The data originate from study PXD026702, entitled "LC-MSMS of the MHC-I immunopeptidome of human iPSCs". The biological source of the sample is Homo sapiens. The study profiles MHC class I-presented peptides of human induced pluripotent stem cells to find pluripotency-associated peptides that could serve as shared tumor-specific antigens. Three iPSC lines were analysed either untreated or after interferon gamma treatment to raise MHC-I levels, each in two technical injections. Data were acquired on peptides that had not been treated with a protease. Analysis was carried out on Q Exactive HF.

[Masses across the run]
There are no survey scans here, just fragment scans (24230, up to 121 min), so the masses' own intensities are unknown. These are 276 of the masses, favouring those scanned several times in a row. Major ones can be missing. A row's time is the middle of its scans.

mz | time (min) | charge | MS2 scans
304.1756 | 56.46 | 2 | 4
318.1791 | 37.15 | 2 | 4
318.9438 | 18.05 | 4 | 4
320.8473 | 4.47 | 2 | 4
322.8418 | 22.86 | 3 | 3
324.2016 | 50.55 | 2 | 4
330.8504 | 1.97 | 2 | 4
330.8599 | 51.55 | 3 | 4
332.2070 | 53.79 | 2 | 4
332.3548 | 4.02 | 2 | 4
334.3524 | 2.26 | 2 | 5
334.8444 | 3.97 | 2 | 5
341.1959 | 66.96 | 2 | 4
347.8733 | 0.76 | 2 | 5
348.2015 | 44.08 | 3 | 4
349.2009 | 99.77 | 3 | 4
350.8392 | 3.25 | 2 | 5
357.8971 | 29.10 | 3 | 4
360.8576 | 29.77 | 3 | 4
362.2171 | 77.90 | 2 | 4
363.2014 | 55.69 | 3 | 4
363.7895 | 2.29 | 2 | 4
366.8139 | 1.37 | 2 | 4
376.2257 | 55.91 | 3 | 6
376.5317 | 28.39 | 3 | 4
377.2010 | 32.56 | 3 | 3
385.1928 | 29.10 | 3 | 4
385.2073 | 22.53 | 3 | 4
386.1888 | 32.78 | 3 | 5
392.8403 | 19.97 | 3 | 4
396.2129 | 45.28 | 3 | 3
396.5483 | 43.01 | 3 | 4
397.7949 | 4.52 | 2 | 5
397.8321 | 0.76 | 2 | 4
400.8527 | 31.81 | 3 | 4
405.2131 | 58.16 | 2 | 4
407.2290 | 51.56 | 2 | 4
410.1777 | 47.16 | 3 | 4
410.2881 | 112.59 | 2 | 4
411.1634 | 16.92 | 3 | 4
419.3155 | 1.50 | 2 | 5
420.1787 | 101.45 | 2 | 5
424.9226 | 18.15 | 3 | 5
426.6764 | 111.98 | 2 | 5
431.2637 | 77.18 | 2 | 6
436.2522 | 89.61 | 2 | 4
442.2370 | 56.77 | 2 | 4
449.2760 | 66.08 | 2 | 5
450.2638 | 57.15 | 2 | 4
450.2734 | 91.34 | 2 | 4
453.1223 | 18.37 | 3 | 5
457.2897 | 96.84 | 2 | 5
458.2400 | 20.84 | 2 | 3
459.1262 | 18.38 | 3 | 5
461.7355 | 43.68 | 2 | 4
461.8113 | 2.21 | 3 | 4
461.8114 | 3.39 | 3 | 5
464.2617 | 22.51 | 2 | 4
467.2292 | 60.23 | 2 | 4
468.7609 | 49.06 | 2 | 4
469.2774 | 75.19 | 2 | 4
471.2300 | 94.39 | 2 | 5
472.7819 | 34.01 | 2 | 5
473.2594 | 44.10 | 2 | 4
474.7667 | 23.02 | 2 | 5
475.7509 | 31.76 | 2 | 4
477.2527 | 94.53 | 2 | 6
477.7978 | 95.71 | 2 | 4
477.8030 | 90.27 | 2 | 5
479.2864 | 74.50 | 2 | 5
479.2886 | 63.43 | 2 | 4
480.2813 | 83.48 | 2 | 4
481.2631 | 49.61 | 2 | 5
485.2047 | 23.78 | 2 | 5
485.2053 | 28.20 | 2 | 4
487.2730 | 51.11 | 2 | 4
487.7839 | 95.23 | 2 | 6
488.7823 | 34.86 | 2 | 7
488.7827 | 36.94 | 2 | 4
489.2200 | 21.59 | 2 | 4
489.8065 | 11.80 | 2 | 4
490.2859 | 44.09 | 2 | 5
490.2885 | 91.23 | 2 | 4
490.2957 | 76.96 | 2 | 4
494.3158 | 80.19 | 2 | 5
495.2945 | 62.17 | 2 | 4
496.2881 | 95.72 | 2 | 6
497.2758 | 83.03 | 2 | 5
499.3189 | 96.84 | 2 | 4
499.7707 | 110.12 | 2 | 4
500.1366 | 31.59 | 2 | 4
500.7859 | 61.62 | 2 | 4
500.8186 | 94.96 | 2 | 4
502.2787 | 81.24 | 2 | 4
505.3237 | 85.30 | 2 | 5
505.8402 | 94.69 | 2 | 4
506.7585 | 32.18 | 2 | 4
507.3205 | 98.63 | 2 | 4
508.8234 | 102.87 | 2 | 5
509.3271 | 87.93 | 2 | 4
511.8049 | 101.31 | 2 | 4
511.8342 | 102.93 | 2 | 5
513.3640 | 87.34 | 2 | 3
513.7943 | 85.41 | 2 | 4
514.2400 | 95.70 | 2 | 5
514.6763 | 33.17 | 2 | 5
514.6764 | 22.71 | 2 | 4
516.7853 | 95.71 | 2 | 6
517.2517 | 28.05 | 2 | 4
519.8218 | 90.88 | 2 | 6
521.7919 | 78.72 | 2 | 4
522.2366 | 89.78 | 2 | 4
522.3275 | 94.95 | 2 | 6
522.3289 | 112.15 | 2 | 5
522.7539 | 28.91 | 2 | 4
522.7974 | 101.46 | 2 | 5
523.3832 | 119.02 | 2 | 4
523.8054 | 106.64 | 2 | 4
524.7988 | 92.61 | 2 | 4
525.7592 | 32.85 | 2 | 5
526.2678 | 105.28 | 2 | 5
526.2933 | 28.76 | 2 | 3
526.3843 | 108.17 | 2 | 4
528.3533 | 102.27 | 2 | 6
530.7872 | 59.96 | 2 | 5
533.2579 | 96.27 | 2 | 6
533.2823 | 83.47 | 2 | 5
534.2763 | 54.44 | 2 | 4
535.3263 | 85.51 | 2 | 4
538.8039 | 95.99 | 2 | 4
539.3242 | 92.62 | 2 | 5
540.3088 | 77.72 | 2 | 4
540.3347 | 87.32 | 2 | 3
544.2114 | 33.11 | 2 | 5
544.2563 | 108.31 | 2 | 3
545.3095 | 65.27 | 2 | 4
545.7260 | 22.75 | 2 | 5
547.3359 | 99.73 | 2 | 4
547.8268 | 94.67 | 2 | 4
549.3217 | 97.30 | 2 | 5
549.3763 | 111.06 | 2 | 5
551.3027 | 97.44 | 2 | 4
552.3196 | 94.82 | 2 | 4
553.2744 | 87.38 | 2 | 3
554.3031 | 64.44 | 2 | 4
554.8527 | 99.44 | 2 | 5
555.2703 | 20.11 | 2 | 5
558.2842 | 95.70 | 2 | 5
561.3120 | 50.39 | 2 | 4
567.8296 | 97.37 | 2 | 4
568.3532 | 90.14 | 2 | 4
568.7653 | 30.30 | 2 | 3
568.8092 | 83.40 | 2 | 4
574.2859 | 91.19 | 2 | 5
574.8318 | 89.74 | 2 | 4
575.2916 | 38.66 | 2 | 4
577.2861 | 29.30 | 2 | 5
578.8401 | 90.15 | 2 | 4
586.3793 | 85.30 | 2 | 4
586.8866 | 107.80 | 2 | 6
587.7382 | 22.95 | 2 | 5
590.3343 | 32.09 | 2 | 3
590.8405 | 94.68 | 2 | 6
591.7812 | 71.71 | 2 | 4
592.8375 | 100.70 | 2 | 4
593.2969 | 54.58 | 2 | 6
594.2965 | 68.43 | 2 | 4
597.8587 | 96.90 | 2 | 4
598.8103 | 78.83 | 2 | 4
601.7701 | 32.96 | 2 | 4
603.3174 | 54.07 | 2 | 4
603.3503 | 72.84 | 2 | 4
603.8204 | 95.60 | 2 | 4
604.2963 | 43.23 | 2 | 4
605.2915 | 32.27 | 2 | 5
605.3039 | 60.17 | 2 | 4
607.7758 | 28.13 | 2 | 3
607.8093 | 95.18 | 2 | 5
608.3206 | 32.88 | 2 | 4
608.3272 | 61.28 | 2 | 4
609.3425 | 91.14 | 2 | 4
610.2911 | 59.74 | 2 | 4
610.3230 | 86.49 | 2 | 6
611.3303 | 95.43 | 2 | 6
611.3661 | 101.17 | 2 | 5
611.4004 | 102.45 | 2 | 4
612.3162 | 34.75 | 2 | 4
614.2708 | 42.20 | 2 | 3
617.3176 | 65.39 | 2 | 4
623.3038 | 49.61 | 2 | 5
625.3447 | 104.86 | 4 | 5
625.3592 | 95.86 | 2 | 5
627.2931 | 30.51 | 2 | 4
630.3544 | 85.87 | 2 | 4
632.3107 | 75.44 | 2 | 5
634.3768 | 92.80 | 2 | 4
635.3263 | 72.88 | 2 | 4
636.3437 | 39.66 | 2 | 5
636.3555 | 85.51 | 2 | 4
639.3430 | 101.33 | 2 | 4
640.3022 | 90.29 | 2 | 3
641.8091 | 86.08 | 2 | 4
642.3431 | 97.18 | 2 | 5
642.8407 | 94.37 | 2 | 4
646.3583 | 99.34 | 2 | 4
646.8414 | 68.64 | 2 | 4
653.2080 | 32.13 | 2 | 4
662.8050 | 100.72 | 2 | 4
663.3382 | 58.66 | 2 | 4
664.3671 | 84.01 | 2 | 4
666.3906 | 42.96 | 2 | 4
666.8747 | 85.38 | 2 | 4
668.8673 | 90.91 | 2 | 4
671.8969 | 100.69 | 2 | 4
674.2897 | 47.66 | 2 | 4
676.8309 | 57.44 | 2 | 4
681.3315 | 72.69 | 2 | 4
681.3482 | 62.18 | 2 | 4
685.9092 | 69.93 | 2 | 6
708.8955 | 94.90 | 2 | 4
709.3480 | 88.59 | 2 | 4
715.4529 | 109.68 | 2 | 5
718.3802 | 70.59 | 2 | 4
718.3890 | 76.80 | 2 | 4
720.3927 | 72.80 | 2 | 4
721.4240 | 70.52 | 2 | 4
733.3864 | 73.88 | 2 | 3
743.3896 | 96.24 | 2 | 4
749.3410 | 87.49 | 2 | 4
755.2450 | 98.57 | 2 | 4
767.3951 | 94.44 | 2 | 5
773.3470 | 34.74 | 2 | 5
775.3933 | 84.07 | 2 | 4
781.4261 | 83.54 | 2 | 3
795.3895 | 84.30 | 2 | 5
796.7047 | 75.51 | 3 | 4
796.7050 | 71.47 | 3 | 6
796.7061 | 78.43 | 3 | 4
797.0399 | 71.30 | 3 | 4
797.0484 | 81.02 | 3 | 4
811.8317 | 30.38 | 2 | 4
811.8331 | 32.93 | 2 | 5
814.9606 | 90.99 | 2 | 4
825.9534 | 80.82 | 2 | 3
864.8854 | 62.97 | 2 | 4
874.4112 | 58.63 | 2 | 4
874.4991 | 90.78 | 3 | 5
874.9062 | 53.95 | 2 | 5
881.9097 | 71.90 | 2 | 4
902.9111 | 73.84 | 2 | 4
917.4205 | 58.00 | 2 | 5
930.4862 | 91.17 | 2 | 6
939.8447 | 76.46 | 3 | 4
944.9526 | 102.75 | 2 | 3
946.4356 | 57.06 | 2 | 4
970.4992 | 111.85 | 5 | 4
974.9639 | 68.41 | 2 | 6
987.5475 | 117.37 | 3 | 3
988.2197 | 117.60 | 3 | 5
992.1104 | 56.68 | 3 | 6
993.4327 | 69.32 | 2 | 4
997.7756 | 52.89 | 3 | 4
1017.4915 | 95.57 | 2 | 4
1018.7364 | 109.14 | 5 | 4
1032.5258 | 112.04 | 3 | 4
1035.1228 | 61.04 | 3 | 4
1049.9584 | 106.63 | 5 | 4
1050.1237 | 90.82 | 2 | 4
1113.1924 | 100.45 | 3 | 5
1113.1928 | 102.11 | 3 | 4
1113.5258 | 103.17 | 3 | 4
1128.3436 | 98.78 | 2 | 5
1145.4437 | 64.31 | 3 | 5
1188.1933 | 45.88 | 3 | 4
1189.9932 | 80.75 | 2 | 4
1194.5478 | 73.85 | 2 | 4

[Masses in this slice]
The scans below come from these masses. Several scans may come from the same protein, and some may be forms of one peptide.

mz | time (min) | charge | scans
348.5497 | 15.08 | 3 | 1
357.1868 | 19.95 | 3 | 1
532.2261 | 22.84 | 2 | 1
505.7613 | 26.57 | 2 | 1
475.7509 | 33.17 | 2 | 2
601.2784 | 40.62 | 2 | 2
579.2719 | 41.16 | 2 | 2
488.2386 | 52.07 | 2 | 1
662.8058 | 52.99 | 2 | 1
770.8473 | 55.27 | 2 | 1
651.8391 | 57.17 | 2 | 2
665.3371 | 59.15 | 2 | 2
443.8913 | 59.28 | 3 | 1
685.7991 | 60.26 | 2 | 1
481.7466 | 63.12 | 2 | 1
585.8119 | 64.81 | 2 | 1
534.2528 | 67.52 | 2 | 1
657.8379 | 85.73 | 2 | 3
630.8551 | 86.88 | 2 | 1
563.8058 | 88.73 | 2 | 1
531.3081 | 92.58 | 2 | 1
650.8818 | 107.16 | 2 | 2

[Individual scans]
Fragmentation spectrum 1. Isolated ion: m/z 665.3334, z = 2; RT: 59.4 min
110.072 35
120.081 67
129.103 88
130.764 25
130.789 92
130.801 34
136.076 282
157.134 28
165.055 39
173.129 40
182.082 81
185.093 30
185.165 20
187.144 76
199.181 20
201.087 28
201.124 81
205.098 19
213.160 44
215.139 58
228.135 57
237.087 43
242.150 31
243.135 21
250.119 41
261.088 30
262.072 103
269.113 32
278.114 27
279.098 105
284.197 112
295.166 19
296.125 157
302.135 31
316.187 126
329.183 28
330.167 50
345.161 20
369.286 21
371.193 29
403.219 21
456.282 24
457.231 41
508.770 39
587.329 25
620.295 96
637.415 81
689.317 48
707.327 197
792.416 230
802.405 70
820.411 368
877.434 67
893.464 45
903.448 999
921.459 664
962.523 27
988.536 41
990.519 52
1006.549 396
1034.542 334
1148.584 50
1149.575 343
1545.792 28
Leading candidate: RHYYSITINY 99%
Explained peaks:
m/z 182.082: y1
m/z 296.125: y2
m/z 457.231: b3
m/z 620.295: b4
m/z 707.327: b5
m/z 820.411: b6
m/z 921.459: b7
m/z 1034.542: b8
m/z 1148.584: b9
m/z 278.114: y2-18
m/z 279.098: y2-17
m/z 689.317: b5-18
m/z 345.161: b5-18^2+
m/z 802.405: b6-18
m/z 903.448: b7-18
m/z 508.770: b8-18^2+
m/z 792.416: a6
m/z 893.464: a7
m/z 1006.549: a8
m/z 173.129: internal SI-28
m/z 187.144: internal IT-28
m/z 201.124: internal SI
m/z 215.139: internal IT
m/z 228.135: internal IN
m/z 329.183: internal TIN
m/z 110.072: imm H
m/z 136.076: imm Y

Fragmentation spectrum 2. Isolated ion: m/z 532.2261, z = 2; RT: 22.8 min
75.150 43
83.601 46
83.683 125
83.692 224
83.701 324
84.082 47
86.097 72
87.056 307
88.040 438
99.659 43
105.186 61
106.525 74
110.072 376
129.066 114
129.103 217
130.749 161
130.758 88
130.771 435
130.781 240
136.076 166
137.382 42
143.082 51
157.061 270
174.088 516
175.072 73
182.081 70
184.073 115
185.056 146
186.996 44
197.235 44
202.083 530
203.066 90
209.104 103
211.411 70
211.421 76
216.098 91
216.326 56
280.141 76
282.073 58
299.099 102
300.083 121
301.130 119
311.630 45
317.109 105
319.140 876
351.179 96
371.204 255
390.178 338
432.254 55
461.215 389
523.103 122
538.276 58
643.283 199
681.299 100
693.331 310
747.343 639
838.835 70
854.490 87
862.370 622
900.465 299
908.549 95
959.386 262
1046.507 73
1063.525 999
Leading candidate: NSDSQAAAHY 99%
Explained peaks:
m/z 182.081: y1
m/z 319.140: y2
m/z 390.178: y3
m/z 461.215: y4
m/z 747.343: y7
m/z 862.370: y8
m/z 202.083: b2
m/z 317.109: b3
m/z 301.130: y2-18
m/z 643.283: y6-17
m/z 184.073: b2-18
m/z 185.056: b2-17
m/z 299.099: b3-18
m/z 300.083: b3-17
m/z 87.056: a1
m/z 174.088: a2
m/z 143.082: internal AA
m/z 175.072: internal SD-28
m/z 203.066: internal SD
m/z 209.104: internal AH
m/z 216.098: internal SQ
m/z 280.141: internal AAH
m/z 351.179: internal AAAH
m/z 88.040: imm D
m/z 110.072: imm H
m/z 136.076: imm Y

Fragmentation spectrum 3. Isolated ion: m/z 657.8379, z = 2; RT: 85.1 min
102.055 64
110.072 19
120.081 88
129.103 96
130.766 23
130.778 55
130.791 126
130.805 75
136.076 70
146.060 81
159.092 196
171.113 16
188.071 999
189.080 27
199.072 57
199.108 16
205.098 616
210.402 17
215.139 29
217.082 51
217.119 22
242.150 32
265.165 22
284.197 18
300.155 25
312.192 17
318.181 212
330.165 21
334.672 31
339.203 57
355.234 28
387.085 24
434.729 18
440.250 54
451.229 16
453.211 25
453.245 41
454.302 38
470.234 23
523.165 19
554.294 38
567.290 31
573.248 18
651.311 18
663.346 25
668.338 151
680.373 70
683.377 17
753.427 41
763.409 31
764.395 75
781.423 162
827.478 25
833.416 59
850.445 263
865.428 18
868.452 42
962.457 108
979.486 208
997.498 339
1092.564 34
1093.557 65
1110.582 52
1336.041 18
Leading candidate: TPLQNNLSELW 99%
Explained peaks:
m/z 205.098: y1
m/z 318.181: y2
m/z 199.108: b2
m/z 312.192: b3
m/z 440.250: b4
m/z 554.294: b5
m/z 668.338: b6
m/z 781.423: b7
m/z 868.452: b8
m/z 997.498: b9
m/z 1110.582: b10
m/z 651.311: b6-17
m/z 763.409: b7-18
m/z 764.395: b7-17
m/z 850.445: b8-18
m/z 979.486: b9-18
m/z 1092.564: b10-18
m/z 1093.557: b10-17
m/z 171.113: a2
m/z 284.197: a3
m/z 753.427: a7
m/z 199.072: internal SE-18
m/z 217.082: internal SE
m/z 242.150: internal LQ
m/z 330.165: internal LSE
m/z 339.203: internal PLQ
m/z 453.245: internal PLQN
m/z 470.234: internal LQNN
m/z 567.290: internal PLQNN
m/z 680.373: internal PLQNNL
m/z 102.055: imm E
m/z 159.092: imm W

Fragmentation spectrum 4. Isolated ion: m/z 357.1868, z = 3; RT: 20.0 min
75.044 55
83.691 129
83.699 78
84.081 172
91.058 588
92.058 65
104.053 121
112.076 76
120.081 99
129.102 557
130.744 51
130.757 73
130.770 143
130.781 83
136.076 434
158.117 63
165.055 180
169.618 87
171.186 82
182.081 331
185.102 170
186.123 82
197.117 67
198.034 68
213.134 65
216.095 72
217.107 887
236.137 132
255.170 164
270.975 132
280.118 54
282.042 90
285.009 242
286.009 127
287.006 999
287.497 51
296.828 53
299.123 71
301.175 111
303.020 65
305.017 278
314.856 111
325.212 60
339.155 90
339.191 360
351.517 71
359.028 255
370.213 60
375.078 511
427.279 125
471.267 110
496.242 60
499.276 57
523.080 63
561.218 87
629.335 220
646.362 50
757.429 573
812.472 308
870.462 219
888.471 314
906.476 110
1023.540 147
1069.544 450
Leading candidate: RKADTGKMY 98%
Explained peaks:
m/z 182.081: y1
m/z 471.267: b4
m/z 236.137: b4^2+
m/z 629.335: b6
m/z 757.429: b7
m/z 888.471: b8
m/z 169.618: b3-18^2+
m/z 370.213: b7-18^2+
m/z 870.462: b8-18
m/z 1069.544: precursor
m/z 84.081: imm K-17
m/z 104.053: imm M
m/z 136.076: imm Y

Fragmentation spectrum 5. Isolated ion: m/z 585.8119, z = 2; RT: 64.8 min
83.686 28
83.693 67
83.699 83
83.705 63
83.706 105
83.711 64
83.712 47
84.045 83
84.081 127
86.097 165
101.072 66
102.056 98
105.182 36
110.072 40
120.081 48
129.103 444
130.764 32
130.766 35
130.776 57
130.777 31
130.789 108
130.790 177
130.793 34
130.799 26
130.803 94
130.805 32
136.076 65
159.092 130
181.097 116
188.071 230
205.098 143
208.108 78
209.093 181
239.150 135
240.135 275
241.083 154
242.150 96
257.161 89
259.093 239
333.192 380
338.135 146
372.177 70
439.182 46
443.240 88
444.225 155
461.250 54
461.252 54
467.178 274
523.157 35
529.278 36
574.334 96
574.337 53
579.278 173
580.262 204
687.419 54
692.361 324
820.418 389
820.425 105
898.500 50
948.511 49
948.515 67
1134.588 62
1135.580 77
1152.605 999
Leading candidate: QPEELIQKW 99%
Explained peaks:
m/z 205.098: y1
m/z 333.192: y2
m/z 461.250: y3
m/z 574.334: y4
m/z 687.419: y5
m/z 443.240: y3-18
m/z 444.225: y3-17
m/z 208.108: b2-18
m/z 209.093: b2-17
m/z 338.135: b3-17
m/z 467.178: b4-17
m/z 579.278: b5-18
m/z 580.262: b5-17
m/z 692.361: b6-18
m/z 820.418: b7-18
m/z 948.515: b8-18
m/z 101.072: a1
m/z 372.177: internal EEL
m/z 84.045: imm E-18
m/z 84.081: imm K-17
m/z 86.097: imm L/I
m/z 102.056: imm E
m/z 159.092: imm W

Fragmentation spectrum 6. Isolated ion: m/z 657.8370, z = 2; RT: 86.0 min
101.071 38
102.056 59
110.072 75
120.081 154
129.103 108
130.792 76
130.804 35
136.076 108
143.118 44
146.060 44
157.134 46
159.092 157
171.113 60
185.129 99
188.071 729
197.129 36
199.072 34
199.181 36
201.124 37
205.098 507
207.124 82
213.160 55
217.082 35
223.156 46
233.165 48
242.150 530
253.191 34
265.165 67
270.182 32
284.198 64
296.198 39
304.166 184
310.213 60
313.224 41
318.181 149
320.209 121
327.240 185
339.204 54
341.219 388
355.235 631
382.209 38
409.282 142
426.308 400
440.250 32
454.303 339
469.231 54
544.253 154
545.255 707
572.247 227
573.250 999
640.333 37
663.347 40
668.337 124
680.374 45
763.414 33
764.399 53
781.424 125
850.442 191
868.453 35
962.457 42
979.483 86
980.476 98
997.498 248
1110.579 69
The same precursor as scan 3. Shared peaks include scan 3's b4, b6, b7, b8, b9, b10, y1 and y2.
Leading candidate: TPLQNNLSELW 99%
Explained peaks:
m/z 205.098: y1
m/z 318.181: y2
m/z 440.250: b4
m/z 668.337: b6
m/z 781.424: b7
m/z 868.453: b8
m/z 997.498: b9
m/z 1110.579: b10
m/z 763.414: b7-18
m/z 764.399: b7-17
m/z 850.442: b8-18
m/z 979.483: b9-18
m/z 980.476: b9-17
m/z 171.113: a2
m/z 284.198: a3
m/z 339.204: internal PLQ
m/z 680.374: internal PLQNNL
m/z 101.071: imm Q
m/z 102.056: imm E
m/z 159.092: imm W

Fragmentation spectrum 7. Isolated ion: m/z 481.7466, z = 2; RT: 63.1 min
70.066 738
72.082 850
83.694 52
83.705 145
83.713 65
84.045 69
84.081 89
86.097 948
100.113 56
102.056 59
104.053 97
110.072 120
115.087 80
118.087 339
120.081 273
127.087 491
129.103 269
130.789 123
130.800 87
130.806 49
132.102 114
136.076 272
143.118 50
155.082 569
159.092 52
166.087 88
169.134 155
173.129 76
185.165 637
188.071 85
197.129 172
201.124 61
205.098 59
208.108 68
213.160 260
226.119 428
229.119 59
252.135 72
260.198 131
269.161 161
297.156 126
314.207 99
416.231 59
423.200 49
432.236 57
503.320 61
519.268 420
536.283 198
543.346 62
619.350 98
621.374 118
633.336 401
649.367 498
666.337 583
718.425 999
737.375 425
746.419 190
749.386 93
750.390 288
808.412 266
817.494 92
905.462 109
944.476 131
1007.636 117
Leading candidate: GPAAFSARW 99%
Explained peaks:
m/z 205.098: y1
m/z 432.236: y3
m/z 519.268: y4
m/z 666.337: y5
m/z 737.375: y6
m/z 808.412: y7
m/z 905.462: y8
m/z 155.082: b2
m/z 226.119: b3
m/z 297.156: b4
m/z 208.108: b3-18
m/z 127.087: a2
m/z 269.161: a4
m/z 70.066: imm P
m/z 120.081: imm F
m/z 159.092: imm W

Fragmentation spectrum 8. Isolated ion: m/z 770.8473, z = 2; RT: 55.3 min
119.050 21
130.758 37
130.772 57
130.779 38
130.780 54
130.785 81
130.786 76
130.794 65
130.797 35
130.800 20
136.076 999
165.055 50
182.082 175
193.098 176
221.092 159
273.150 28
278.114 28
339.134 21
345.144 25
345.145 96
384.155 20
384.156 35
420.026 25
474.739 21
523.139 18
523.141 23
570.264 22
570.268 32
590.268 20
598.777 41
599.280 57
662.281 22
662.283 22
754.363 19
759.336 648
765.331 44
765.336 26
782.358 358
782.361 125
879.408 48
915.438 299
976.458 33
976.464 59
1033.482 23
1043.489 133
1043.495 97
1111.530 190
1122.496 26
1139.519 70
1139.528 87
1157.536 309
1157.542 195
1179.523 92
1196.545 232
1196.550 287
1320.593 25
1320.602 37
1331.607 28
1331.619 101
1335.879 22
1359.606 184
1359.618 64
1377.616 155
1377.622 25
Leading candidate: YGYNQRPPYGYY 99%
Explained peaks:
m/z 182.082: y1
m/z 345.144: y2
m/z 662.283: y5
m/z 759.336: y6
m/z 915.438: y7
m/z 1043.495: y8
m/z 1157.536: y9
m/z 1320.602: y10
m/z 1377.622: y11
m/z 221.092: b2
m/z 384.155: b3
m/z 782.358: b6
m/z 879.408: b7
m/z 976.464: b8
m/z 1139.528: b9
m/z 570.268: b9^2+
m/z 1196.550: b10
m/z 598.777: b10^2+
m/z 1359.606: b11
m/z 765.331: b6-17
m/z 1122.496: b9-17
m/z 1179.523: b10-17
m/z 590.268: b10-17^2+
m/z 193.098: a2
m/z 754.363: a6
m/z 1111.530: a9
m/z 1331.619: a11
m/z 278.114: internal YN
m/z 136.076: imm Y
m/z 599.280: b10^2+ isotope

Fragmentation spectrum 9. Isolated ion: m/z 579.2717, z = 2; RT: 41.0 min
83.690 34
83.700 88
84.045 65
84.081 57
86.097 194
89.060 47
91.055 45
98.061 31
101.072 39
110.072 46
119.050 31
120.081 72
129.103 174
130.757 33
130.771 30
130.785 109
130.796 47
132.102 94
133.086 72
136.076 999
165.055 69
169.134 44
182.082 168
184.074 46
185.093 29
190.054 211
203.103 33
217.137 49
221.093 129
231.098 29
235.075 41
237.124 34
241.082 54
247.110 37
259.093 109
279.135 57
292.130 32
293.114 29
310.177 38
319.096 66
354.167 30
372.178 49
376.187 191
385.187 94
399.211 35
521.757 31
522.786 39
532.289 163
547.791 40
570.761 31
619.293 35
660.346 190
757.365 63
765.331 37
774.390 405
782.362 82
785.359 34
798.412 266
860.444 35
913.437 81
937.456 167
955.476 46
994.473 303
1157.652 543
Against scan 8, this peptide measures about 383.15 Da lighter. The peaks in common include that scan's b2, b6 and y1. Moved by the same mass: that scan's y5 to 279.135 (y2 here), y6 to 376.187 (y3 here), y7 to 532.289 (y4 here), y8 to 660.346 (y5 here), y9 to 774.390 (y6 here).
Leading candidate: YGYNQRPPY 99%
Explained peaks:
m/z 182.082: y1
m/z 279.135: y2
m/z 376.187: y3
m/z 532.289: y4
m/z 660.346: y5
m/z 774.390: y6
m/z 937.456: y7
m/z 994.473: y8
m/z 221.093: b2
m/z 782.362: b6
m/z 757.365: y6-17
m/z 765.331: b6-17
m/z 570.761: precursor-17^2+
m/z 399.211: internal NQR
m/z 84.045: imm Q-17
m/z 101.072: imm Q
m/z 136.076: imm Y

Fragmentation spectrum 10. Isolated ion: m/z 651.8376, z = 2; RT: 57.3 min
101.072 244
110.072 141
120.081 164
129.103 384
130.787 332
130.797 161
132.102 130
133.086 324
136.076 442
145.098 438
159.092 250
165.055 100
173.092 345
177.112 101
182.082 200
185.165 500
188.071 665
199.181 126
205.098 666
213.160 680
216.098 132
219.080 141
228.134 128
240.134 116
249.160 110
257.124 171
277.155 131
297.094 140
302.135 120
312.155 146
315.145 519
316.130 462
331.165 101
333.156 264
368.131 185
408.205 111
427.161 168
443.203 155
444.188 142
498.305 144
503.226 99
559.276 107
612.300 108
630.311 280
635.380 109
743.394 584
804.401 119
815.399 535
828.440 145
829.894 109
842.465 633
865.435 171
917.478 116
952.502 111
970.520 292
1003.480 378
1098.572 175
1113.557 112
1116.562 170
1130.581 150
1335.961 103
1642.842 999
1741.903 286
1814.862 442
Leading candidate: TAEEKAIVQQW 99%
Explained peaks:
m/z 205.098: y1
m/z 333.156: y2
m/z 1130.581: y9
m/z 173.092: b2
m/z 302.135: b3
m/z 559.276: b5
m/z 630.311: b6
m/z 743.394: b7
m/z 842.465: b8
m/z 970.520: b9
m/z 1098.572: b10
m/z 315.145: y2-18
m/z 316.130: y2-17
m/z 443.203: y3-18
m/z 444.188: y3-17
m/z 1113.557: y9-17
m/z 612.300: b6-18
m/z 952.502: b9-18
m/z 145.098: a2
m/z 101.072: imm Q
m/z 159.092: imm W

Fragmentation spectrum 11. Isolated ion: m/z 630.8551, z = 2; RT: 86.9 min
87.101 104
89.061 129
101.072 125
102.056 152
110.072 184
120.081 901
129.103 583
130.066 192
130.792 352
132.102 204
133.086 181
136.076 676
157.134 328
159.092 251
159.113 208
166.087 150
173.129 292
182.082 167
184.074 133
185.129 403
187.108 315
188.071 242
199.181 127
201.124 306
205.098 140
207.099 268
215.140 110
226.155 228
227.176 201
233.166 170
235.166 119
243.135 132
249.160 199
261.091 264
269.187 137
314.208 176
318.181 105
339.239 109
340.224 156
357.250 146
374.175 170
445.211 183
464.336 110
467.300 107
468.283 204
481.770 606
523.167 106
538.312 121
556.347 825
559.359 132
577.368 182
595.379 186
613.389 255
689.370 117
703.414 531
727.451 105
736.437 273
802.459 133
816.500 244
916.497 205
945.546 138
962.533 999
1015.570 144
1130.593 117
Leading candidate: ALMELFPKLQA 99%
Explained peaks:
m/z 556.347: y5
m/z 703.414: y6
m/z 816.500: y7
m/z 945.546: y8
m/z 185.129: b2
m/z 445.211: b4
m/z 157.134: a2
m/z 339.239: internal PKL
m/z 374.175: internal LME
m/z 467.300: internal PKLQ
m/z 101.072: imm Q
m/z 102.056: imm E
m/z 120.081: imm F

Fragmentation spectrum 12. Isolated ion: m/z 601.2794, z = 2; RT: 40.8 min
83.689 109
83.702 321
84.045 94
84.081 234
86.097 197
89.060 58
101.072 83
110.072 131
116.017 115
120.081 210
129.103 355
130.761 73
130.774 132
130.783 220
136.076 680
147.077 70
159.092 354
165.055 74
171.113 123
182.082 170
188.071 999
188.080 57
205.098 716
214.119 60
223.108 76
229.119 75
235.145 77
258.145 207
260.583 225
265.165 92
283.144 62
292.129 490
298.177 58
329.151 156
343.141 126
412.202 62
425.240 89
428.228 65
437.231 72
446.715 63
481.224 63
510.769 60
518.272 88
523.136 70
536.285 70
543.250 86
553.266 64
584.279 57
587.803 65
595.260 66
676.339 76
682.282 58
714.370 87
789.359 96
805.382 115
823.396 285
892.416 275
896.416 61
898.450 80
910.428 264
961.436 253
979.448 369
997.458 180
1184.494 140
Leading candidate: TPVTHGTESSW 99%
Explained peaks:
m/z 205.098: y1
m/z 292.129: y2
m/z 298.177: b3
m/z 536.285: b5
m/z 823.396: b8
m/z 412.202: b8^2+
m/z 910.428: b9
m/z 997.458: b10
m/z 518.272: b5-18
m/z 676.339: b7-18
m/z 805.382: b8-18
m/z 892.416: b9-18
m/z 446.715: b9-18^2+
m/z 979.448: b10-18
m/z 171.113: a2
m/z 84.045: imm E-18
m/z 110.072: imm H
m/z 159.092: imm W

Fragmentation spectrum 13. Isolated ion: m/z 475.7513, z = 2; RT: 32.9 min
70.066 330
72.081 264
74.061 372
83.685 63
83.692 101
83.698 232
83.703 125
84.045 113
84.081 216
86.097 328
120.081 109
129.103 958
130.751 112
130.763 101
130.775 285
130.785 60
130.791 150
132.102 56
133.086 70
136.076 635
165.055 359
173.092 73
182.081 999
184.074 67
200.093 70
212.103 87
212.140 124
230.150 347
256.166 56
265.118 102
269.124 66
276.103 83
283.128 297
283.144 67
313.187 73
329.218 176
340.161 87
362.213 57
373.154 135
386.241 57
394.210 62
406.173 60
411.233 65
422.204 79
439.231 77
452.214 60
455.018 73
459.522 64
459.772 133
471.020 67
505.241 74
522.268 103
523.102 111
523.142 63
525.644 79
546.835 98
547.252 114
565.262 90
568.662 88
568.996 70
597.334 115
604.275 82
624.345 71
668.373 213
Leading candidate: TKVGPNATY 99%
Explained peaks:
m/z 182.081: y1
m/z 283.128: y2
m/z 565.262: y5
m/z 230.150: b2
m/z 329.218: b3
m/z 386.241: b4
m/z 597.334: b6
m/z 668.373: b7
m/z 265.118: y2-18
m/z 547.252: y5-18
m/z 604.275: y6-18
m/z 212.140: b2-18
m/z 74.061: a1
m/z 173.092: internal AT
m/z 212.103: internal PN
m/z 269.124: internal GPN
m/z 340.161: internal GPNA
m/z 70.066: imm P
m/z 72.081: imm V
m/z 84.081: imm K-17
m/z 136.076: imm Y

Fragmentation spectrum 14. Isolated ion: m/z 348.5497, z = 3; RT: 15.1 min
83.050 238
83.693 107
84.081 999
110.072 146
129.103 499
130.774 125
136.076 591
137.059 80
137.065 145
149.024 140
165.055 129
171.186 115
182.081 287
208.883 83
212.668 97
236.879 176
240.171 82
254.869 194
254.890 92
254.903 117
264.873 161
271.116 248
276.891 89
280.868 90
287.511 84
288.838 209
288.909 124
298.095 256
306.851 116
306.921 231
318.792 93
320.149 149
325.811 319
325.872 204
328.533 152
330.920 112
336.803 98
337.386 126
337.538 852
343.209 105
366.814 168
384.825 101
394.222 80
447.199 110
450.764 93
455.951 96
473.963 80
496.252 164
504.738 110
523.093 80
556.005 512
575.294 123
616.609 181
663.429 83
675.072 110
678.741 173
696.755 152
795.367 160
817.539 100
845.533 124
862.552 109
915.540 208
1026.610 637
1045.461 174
Leading candidate: KKLVKGHAY 55%; alternatively KKHRRRY 45%
More than one sequence is compatible with the scan.
Explained peaks under the best match:
m/z 182.081: y1
m/z 447.199: y4
m/z 575.294: y5
m/z 394.222: y7^2+
m/z 915.540: y8
m/z 129.103: b2^2+
m/z 862.552: b8
m/z 240.171: b2-17
m/z 845.533: b8-17
m/z 84.081: imm K-17
m/z 110.072: imm H
m/z 136.076: imm Y

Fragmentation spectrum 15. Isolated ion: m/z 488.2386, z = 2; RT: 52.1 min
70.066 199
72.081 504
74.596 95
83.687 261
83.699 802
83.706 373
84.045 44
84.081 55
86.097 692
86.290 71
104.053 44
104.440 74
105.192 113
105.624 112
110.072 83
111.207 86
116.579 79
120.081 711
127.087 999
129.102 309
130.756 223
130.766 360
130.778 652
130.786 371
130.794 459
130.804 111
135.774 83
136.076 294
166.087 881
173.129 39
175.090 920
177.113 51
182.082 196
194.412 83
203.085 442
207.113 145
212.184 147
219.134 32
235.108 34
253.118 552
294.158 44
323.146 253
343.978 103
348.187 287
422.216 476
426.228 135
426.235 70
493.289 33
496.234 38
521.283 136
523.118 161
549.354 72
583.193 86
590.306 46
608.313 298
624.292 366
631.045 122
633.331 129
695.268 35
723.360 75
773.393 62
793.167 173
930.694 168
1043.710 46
Leading candidate: AMVGHQVSF 99%
Explained peaks:
m/z 166.087: y1
m/z 253.118: y2
m/z 773.393: y7
m/z 203.085: b2
m/z 496.234: b5
m/z 624.292: b6
m/z 723.360: b7
m/z 235.108: y2-18
m/z 175.090: a2
m/z 294.158: internal VGH
m/z 323.146: internal GHQ
m/z 422.216: internal VGHQ
m/z 72.081: imm V
m/z 84.045: imm Q-17
m/z 104.053: imm M
m/z 110.072: imm H
m/z 120.081: imm F

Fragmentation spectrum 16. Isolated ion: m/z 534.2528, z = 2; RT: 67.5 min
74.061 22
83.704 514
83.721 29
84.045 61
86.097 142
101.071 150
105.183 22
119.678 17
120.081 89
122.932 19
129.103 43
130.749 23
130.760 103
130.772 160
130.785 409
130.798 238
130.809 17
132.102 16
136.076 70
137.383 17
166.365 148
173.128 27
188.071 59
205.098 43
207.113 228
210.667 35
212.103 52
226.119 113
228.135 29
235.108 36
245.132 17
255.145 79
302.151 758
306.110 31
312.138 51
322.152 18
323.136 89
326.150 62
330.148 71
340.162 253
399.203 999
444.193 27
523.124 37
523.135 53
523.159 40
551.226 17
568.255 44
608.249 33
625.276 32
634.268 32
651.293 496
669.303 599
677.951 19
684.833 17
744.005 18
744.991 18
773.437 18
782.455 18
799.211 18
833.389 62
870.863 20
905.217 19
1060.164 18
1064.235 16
Leading candidate: NPQPMTPPW 99%
Explained peaks:
m/z 205.098: y1
m/z 302.151: y2
m/z 399.203: y3
m/z 212.103: b2
m/z 340.162: b3
m/z 568.255: b5
m/z 669.303: b6
m/z 322.152: b3-18
m/z 323.136: b3-17
m/z 551.226: b5-17
m/z 651.293: b6-18
m/z 226.119: internal PQ
m/z 312.138: internal PMT-18
m/z 330.148: internal PMT
m/z 74.061: imm T
m/z 84.045: imm Q-17
m/z 101.071: imm Q

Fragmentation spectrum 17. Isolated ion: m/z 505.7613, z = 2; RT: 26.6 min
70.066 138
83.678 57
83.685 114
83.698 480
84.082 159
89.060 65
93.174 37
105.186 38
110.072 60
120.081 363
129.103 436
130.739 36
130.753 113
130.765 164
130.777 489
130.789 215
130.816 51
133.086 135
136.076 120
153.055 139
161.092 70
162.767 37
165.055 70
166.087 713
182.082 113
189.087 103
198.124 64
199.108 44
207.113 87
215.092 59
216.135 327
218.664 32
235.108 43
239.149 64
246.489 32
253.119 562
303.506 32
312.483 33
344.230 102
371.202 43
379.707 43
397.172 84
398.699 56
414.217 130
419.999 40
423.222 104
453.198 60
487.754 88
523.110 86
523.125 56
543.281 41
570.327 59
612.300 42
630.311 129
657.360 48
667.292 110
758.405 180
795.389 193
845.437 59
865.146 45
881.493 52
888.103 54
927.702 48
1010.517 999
Leading candidate: SKKPESTSF 99%
Explained peaks:
m/z 166.087: y1
m/z 253.119: y2
m/z 667.292: y6
m/z 795.389: y7
m/z 216.135: b2
m/z 344.230: b3
m/z 570.327: b5
m/z 657.360: b6
m/z 758.405: b7
m/z 379.707: b7^2+
m/z 845.437: b8
m/z 423.222: b8^2+
m/z 235.108: y2-18
m/z 198.124: b2-18
m/z 199.108: b2-17
m/z 414.217: b8-18^2+
m/z 1010.517: precursor
m/z 70.066: imm P
m/z 84.082: imm K-17
m/z 120.081: imm F

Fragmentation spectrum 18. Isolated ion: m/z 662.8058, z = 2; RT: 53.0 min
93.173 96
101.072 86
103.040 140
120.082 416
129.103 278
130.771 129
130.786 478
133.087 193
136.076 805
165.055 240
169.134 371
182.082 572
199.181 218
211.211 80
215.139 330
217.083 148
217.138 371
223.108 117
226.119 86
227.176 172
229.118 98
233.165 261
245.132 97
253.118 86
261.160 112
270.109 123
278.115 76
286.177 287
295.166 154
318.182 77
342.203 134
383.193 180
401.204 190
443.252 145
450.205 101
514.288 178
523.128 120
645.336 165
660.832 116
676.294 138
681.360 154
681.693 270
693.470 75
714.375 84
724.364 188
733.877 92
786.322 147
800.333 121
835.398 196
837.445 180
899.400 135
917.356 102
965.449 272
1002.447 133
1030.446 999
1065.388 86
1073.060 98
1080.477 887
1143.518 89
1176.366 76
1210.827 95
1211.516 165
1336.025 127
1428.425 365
Leading candidate: LMDC[Carbamidomethyl]RPQELY 99%
Explained peaks:
m/z 182.082: y1
m/z 295.166: y2
m/z 965.449: y7
m/z 1080.477: y8
m/z 1211.516: y9
m/z 245.132: b2
m/z 676.294: b5
m/z 1030.446: b8
m/z 1143.518: b9
m/z 217.138: a2
m/z 1002.447: a8
m/z 101.072: imm Q
m/z 136.076: imm Y

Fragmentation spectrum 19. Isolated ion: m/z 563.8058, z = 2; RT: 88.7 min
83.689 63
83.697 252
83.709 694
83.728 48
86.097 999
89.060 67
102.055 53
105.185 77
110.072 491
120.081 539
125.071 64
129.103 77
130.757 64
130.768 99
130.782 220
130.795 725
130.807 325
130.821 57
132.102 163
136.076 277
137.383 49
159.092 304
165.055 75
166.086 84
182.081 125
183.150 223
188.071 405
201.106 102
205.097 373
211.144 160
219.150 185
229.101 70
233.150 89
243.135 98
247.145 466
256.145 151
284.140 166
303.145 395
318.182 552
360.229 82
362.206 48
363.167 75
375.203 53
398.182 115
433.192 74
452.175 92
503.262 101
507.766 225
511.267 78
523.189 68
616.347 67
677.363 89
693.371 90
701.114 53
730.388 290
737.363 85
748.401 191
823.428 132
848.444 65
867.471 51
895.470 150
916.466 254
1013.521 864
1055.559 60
Leading candidate: LPWNITVHF 99%
Explained peaks:
m/z 166.086: y1
m/z 303.145: y2
m/z 503.262: y4
m/z 616.347: y5
m/z 730.388: y6
m/z 916.466: y7
m/z 1013.521: y8
m/z 211.144: b2
m/z 511.267: b4
m/z 183.150: a2
m/z 398.182: internal PWN
m/z 86.097: imm L/I
m/z 110.072: imm H
m/z 120.081: imm F
m/z 159.092: imm W

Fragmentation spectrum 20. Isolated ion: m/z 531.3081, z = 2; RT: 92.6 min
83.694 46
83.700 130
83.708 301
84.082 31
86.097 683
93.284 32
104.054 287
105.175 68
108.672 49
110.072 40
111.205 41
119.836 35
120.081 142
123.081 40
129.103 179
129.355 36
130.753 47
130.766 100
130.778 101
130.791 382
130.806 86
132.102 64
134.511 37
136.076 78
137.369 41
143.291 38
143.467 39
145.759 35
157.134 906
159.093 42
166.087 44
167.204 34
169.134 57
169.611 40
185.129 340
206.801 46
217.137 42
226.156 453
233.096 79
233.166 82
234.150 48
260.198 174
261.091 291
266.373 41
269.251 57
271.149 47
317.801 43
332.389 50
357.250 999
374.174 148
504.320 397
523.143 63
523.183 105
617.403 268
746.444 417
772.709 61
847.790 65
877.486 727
Relative to scan 11, the neutral mass is about 199.09 Da lighter. The peaks in common include that scan's b2. Moved by the same mass: scan 11's y5 to 357.250 (y3 here), y6 to 504.320 (y4 here), y7 to 617.403 (y5 here), y8 to 746.444 (y6 here).
Leading candidate: ALMELFPKL 99%
Explained peaks:
m/z 132.102: y1
m/z 260.198: y2
m/z 357.250: y3
m/z 504.320: y4
m/z 617.403: y5
m/z 746.444: y6
m/z 877.486: y7
m/z 185.129: b2
m/z 157.134: a2
m/z 226.156: internal PK
m/z 233.096: internal ME-28
m/z 261.091: internal ME
m/z 374.174: internal LME
m/z 84.082: imm K-17
m/z 86.097: imm L/I
m/z 104.054: imm M
m/z 120.081: imm F

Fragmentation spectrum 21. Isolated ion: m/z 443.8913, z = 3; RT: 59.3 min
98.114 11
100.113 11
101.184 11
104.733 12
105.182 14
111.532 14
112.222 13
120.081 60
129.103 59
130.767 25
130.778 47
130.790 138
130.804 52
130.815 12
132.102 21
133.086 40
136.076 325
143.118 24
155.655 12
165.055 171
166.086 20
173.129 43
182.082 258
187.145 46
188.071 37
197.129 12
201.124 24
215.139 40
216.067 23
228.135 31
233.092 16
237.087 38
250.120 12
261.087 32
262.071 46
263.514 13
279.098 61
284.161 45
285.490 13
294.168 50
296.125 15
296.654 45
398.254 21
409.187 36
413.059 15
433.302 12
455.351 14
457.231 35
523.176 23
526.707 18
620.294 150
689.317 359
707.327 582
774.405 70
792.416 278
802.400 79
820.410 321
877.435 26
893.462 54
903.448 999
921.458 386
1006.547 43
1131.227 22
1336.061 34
The same neutral mass as scan 1, in a different charge state and at about the same time. The peaks in common include that scan's b3, b4, b5, b6, b7, y1 and y2.
Leading candidate: RHYYSITINY 99%
Explained peaks:
m/z 182.082: y1
m/z 296.125: y2
m/z 294.168: b2
m/z 457.231: b3
m/z 620.294: b4
m/z 707.327: b5
m/z 820.410: b6
m/z 921.458: b7
m/z 279.098: y2-17
m/z 689.317: b5-18
m/z 802.400: b6-18
m/z 903.448: b7-18
m/z 792.416: a6
m/z 893.462: a7
m/z 173.129: internal SI-28
m/z 187.145: internal IT-28
m/z 197.129: internal IT-18
m/z 201.124: internal SI
m/z 215.139: internal IT
m/z 228.135: internal IN
m/z 136.076: imm Y

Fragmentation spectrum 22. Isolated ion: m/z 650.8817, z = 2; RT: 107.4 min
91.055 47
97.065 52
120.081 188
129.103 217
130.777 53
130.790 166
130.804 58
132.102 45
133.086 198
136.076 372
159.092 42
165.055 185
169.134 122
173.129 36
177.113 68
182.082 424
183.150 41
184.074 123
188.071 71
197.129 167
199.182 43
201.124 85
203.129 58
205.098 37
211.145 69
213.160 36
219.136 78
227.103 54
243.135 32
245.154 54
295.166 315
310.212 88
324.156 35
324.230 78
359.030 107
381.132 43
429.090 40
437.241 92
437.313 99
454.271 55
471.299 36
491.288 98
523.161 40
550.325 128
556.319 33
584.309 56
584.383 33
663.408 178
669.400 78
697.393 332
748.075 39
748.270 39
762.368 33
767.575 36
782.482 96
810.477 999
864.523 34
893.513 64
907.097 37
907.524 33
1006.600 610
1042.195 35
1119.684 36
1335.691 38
Leading candidate: FPEPLIIPVLY 99%
Explained peaks:
m/z 182.082: y1
m/z 295.166: y2
m/z 491.288: y4
m/z 584.309: b5
m/z 697.393: b6
m/z 810.477: b7
m/z 907.524: b8
m/z 1006.600: b9
m/z 1119.684: b10
m/z 669.400: a6
m/z 782.482: a7
m/z 169.134: internal PV-28
m/z 183.150: internal PL-28
m/z 197.129: internal PV
m/z 211.145: internal PL
m/z 213.160: internal VL
m/z 227.103: internal PE
m/z 310.212: internal IPV
m/z 324.156: internal PEP
m/z 324.230: internal PLI
m/z 437.241: internal PEPL
m/z 437.313: internal PLII
m/z 550.325: internal PEPLI
m/z 663.408: internal PEPLII
m/z 120.081: imm F
m/z 136.076: imm Y

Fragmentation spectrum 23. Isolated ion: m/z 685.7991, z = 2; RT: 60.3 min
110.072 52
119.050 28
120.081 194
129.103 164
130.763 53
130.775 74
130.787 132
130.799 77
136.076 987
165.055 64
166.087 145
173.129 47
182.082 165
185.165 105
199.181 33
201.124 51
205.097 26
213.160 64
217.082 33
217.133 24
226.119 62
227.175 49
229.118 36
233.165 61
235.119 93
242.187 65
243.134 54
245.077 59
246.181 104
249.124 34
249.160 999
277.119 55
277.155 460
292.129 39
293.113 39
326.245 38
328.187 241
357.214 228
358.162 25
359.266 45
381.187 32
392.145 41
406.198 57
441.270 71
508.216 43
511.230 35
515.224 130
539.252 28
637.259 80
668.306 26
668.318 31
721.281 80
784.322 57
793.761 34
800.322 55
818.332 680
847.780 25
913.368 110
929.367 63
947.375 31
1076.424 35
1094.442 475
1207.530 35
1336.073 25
Leading candidate: YLFEPHSGEEY 99%
Explained peaks:
m/z 182.082: y1
m/z 721.281: y6
m/z 818.332: y7
m/z 947.375: y8
m/z 1094.442: y9
m/z 1207.530: y10
m/z 277.155: b2
m/z 293.113: y2-18
m/z 800.322: y7-18
m/z 929.367: y8-18
m/z 1076.424: y9-18
m/z 249.160: a2
m/z 235.119: internal PH
m/z 249.124: internal FE-28
m/z 277.119: internal FE
m/z 508.216: internal PHSGE
m/z 511.230: internal FEPH
m/z 637.259: internal PHSGEE
m/z 110.072: imm H
m/z 120.081: imm F
m/z 136.076: imm Y

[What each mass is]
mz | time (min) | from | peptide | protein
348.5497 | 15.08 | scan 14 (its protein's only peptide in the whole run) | KKLVKGHAY (uncertain) | CAPN1, if the peptide is right (rests on one peptide)
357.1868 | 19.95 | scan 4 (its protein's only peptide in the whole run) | RKADTGKMY | GRK2 (or a close relative) (rests on one peptide)
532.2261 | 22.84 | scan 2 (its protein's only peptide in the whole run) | NSDSQAAAHY | ZNF385D (rests on one peptide)
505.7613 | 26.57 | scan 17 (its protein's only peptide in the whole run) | SKKPESTSF | HAUS8 (rests on one peptide)
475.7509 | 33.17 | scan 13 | TKVGPNATY | MAGED1
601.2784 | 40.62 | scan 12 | TPVTHGTESSW | LARP4
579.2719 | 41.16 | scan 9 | YGYNQRPPY | RAMAC (or a close relative)
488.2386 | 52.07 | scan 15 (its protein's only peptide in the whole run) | AMVGHQVSF | GEMIN7 (rests on one peptide)
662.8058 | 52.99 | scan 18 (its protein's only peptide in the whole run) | LMDC[Carbamidomethyl]RPQELY | DUSP6 (rests on one peptide)
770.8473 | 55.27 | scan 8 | YGYNQRPPYGYY | RAMAC (or a close relative)
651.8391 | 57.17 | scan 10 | TAEEKAIVQQW | EEF1E1
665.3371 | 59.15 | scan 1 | RHYYSITINY | PSMD14
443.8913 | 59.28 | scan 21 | RHYYSITINY | PSMD14
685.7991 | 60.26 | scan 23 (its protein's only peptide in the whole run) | YLFEPHSGEEY | SRPK1 (rests on one peptide)
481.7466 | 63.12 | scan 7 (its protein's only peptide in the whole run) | GPAAFSARW | SKI (rests on one peptide)
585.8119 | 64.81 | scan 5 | QPEELIQKW | UTP20
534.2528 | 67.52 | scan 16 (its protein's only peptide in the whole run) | NPQPMTPPW | WDR83OS (rests on one peptide)
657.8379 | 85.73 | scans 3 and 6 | TPLQNNLSELW | HELLS
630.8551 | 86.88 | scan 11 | ALMELFPKLQA | UTP20
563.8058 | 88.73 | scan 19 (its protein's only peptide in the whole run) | LPWNITVHF | ATG5 (rests on one peptide)
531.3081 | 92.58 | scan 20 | ALMELFPKL | UTP20
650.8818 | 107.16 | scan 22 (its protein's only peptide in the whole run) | FPEPLIIPVLY | BAZ1A (rests on one peptide)

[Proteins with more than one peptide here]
- Scans 5, 11 and 20: 3 peptides of Small subunit processome component 20 homolog (UTP20, O75691). These scans cover residues 626-636 and 2495-2503 of its 2785 residues.
- Scans 8 and 9: 2 peptides of RNA guanine-N7 methyltransferase activating subunit (RAMAC, Q9BTL3). These scans cover residues 107-118 of its 118 residues. Each could also come from a close relative.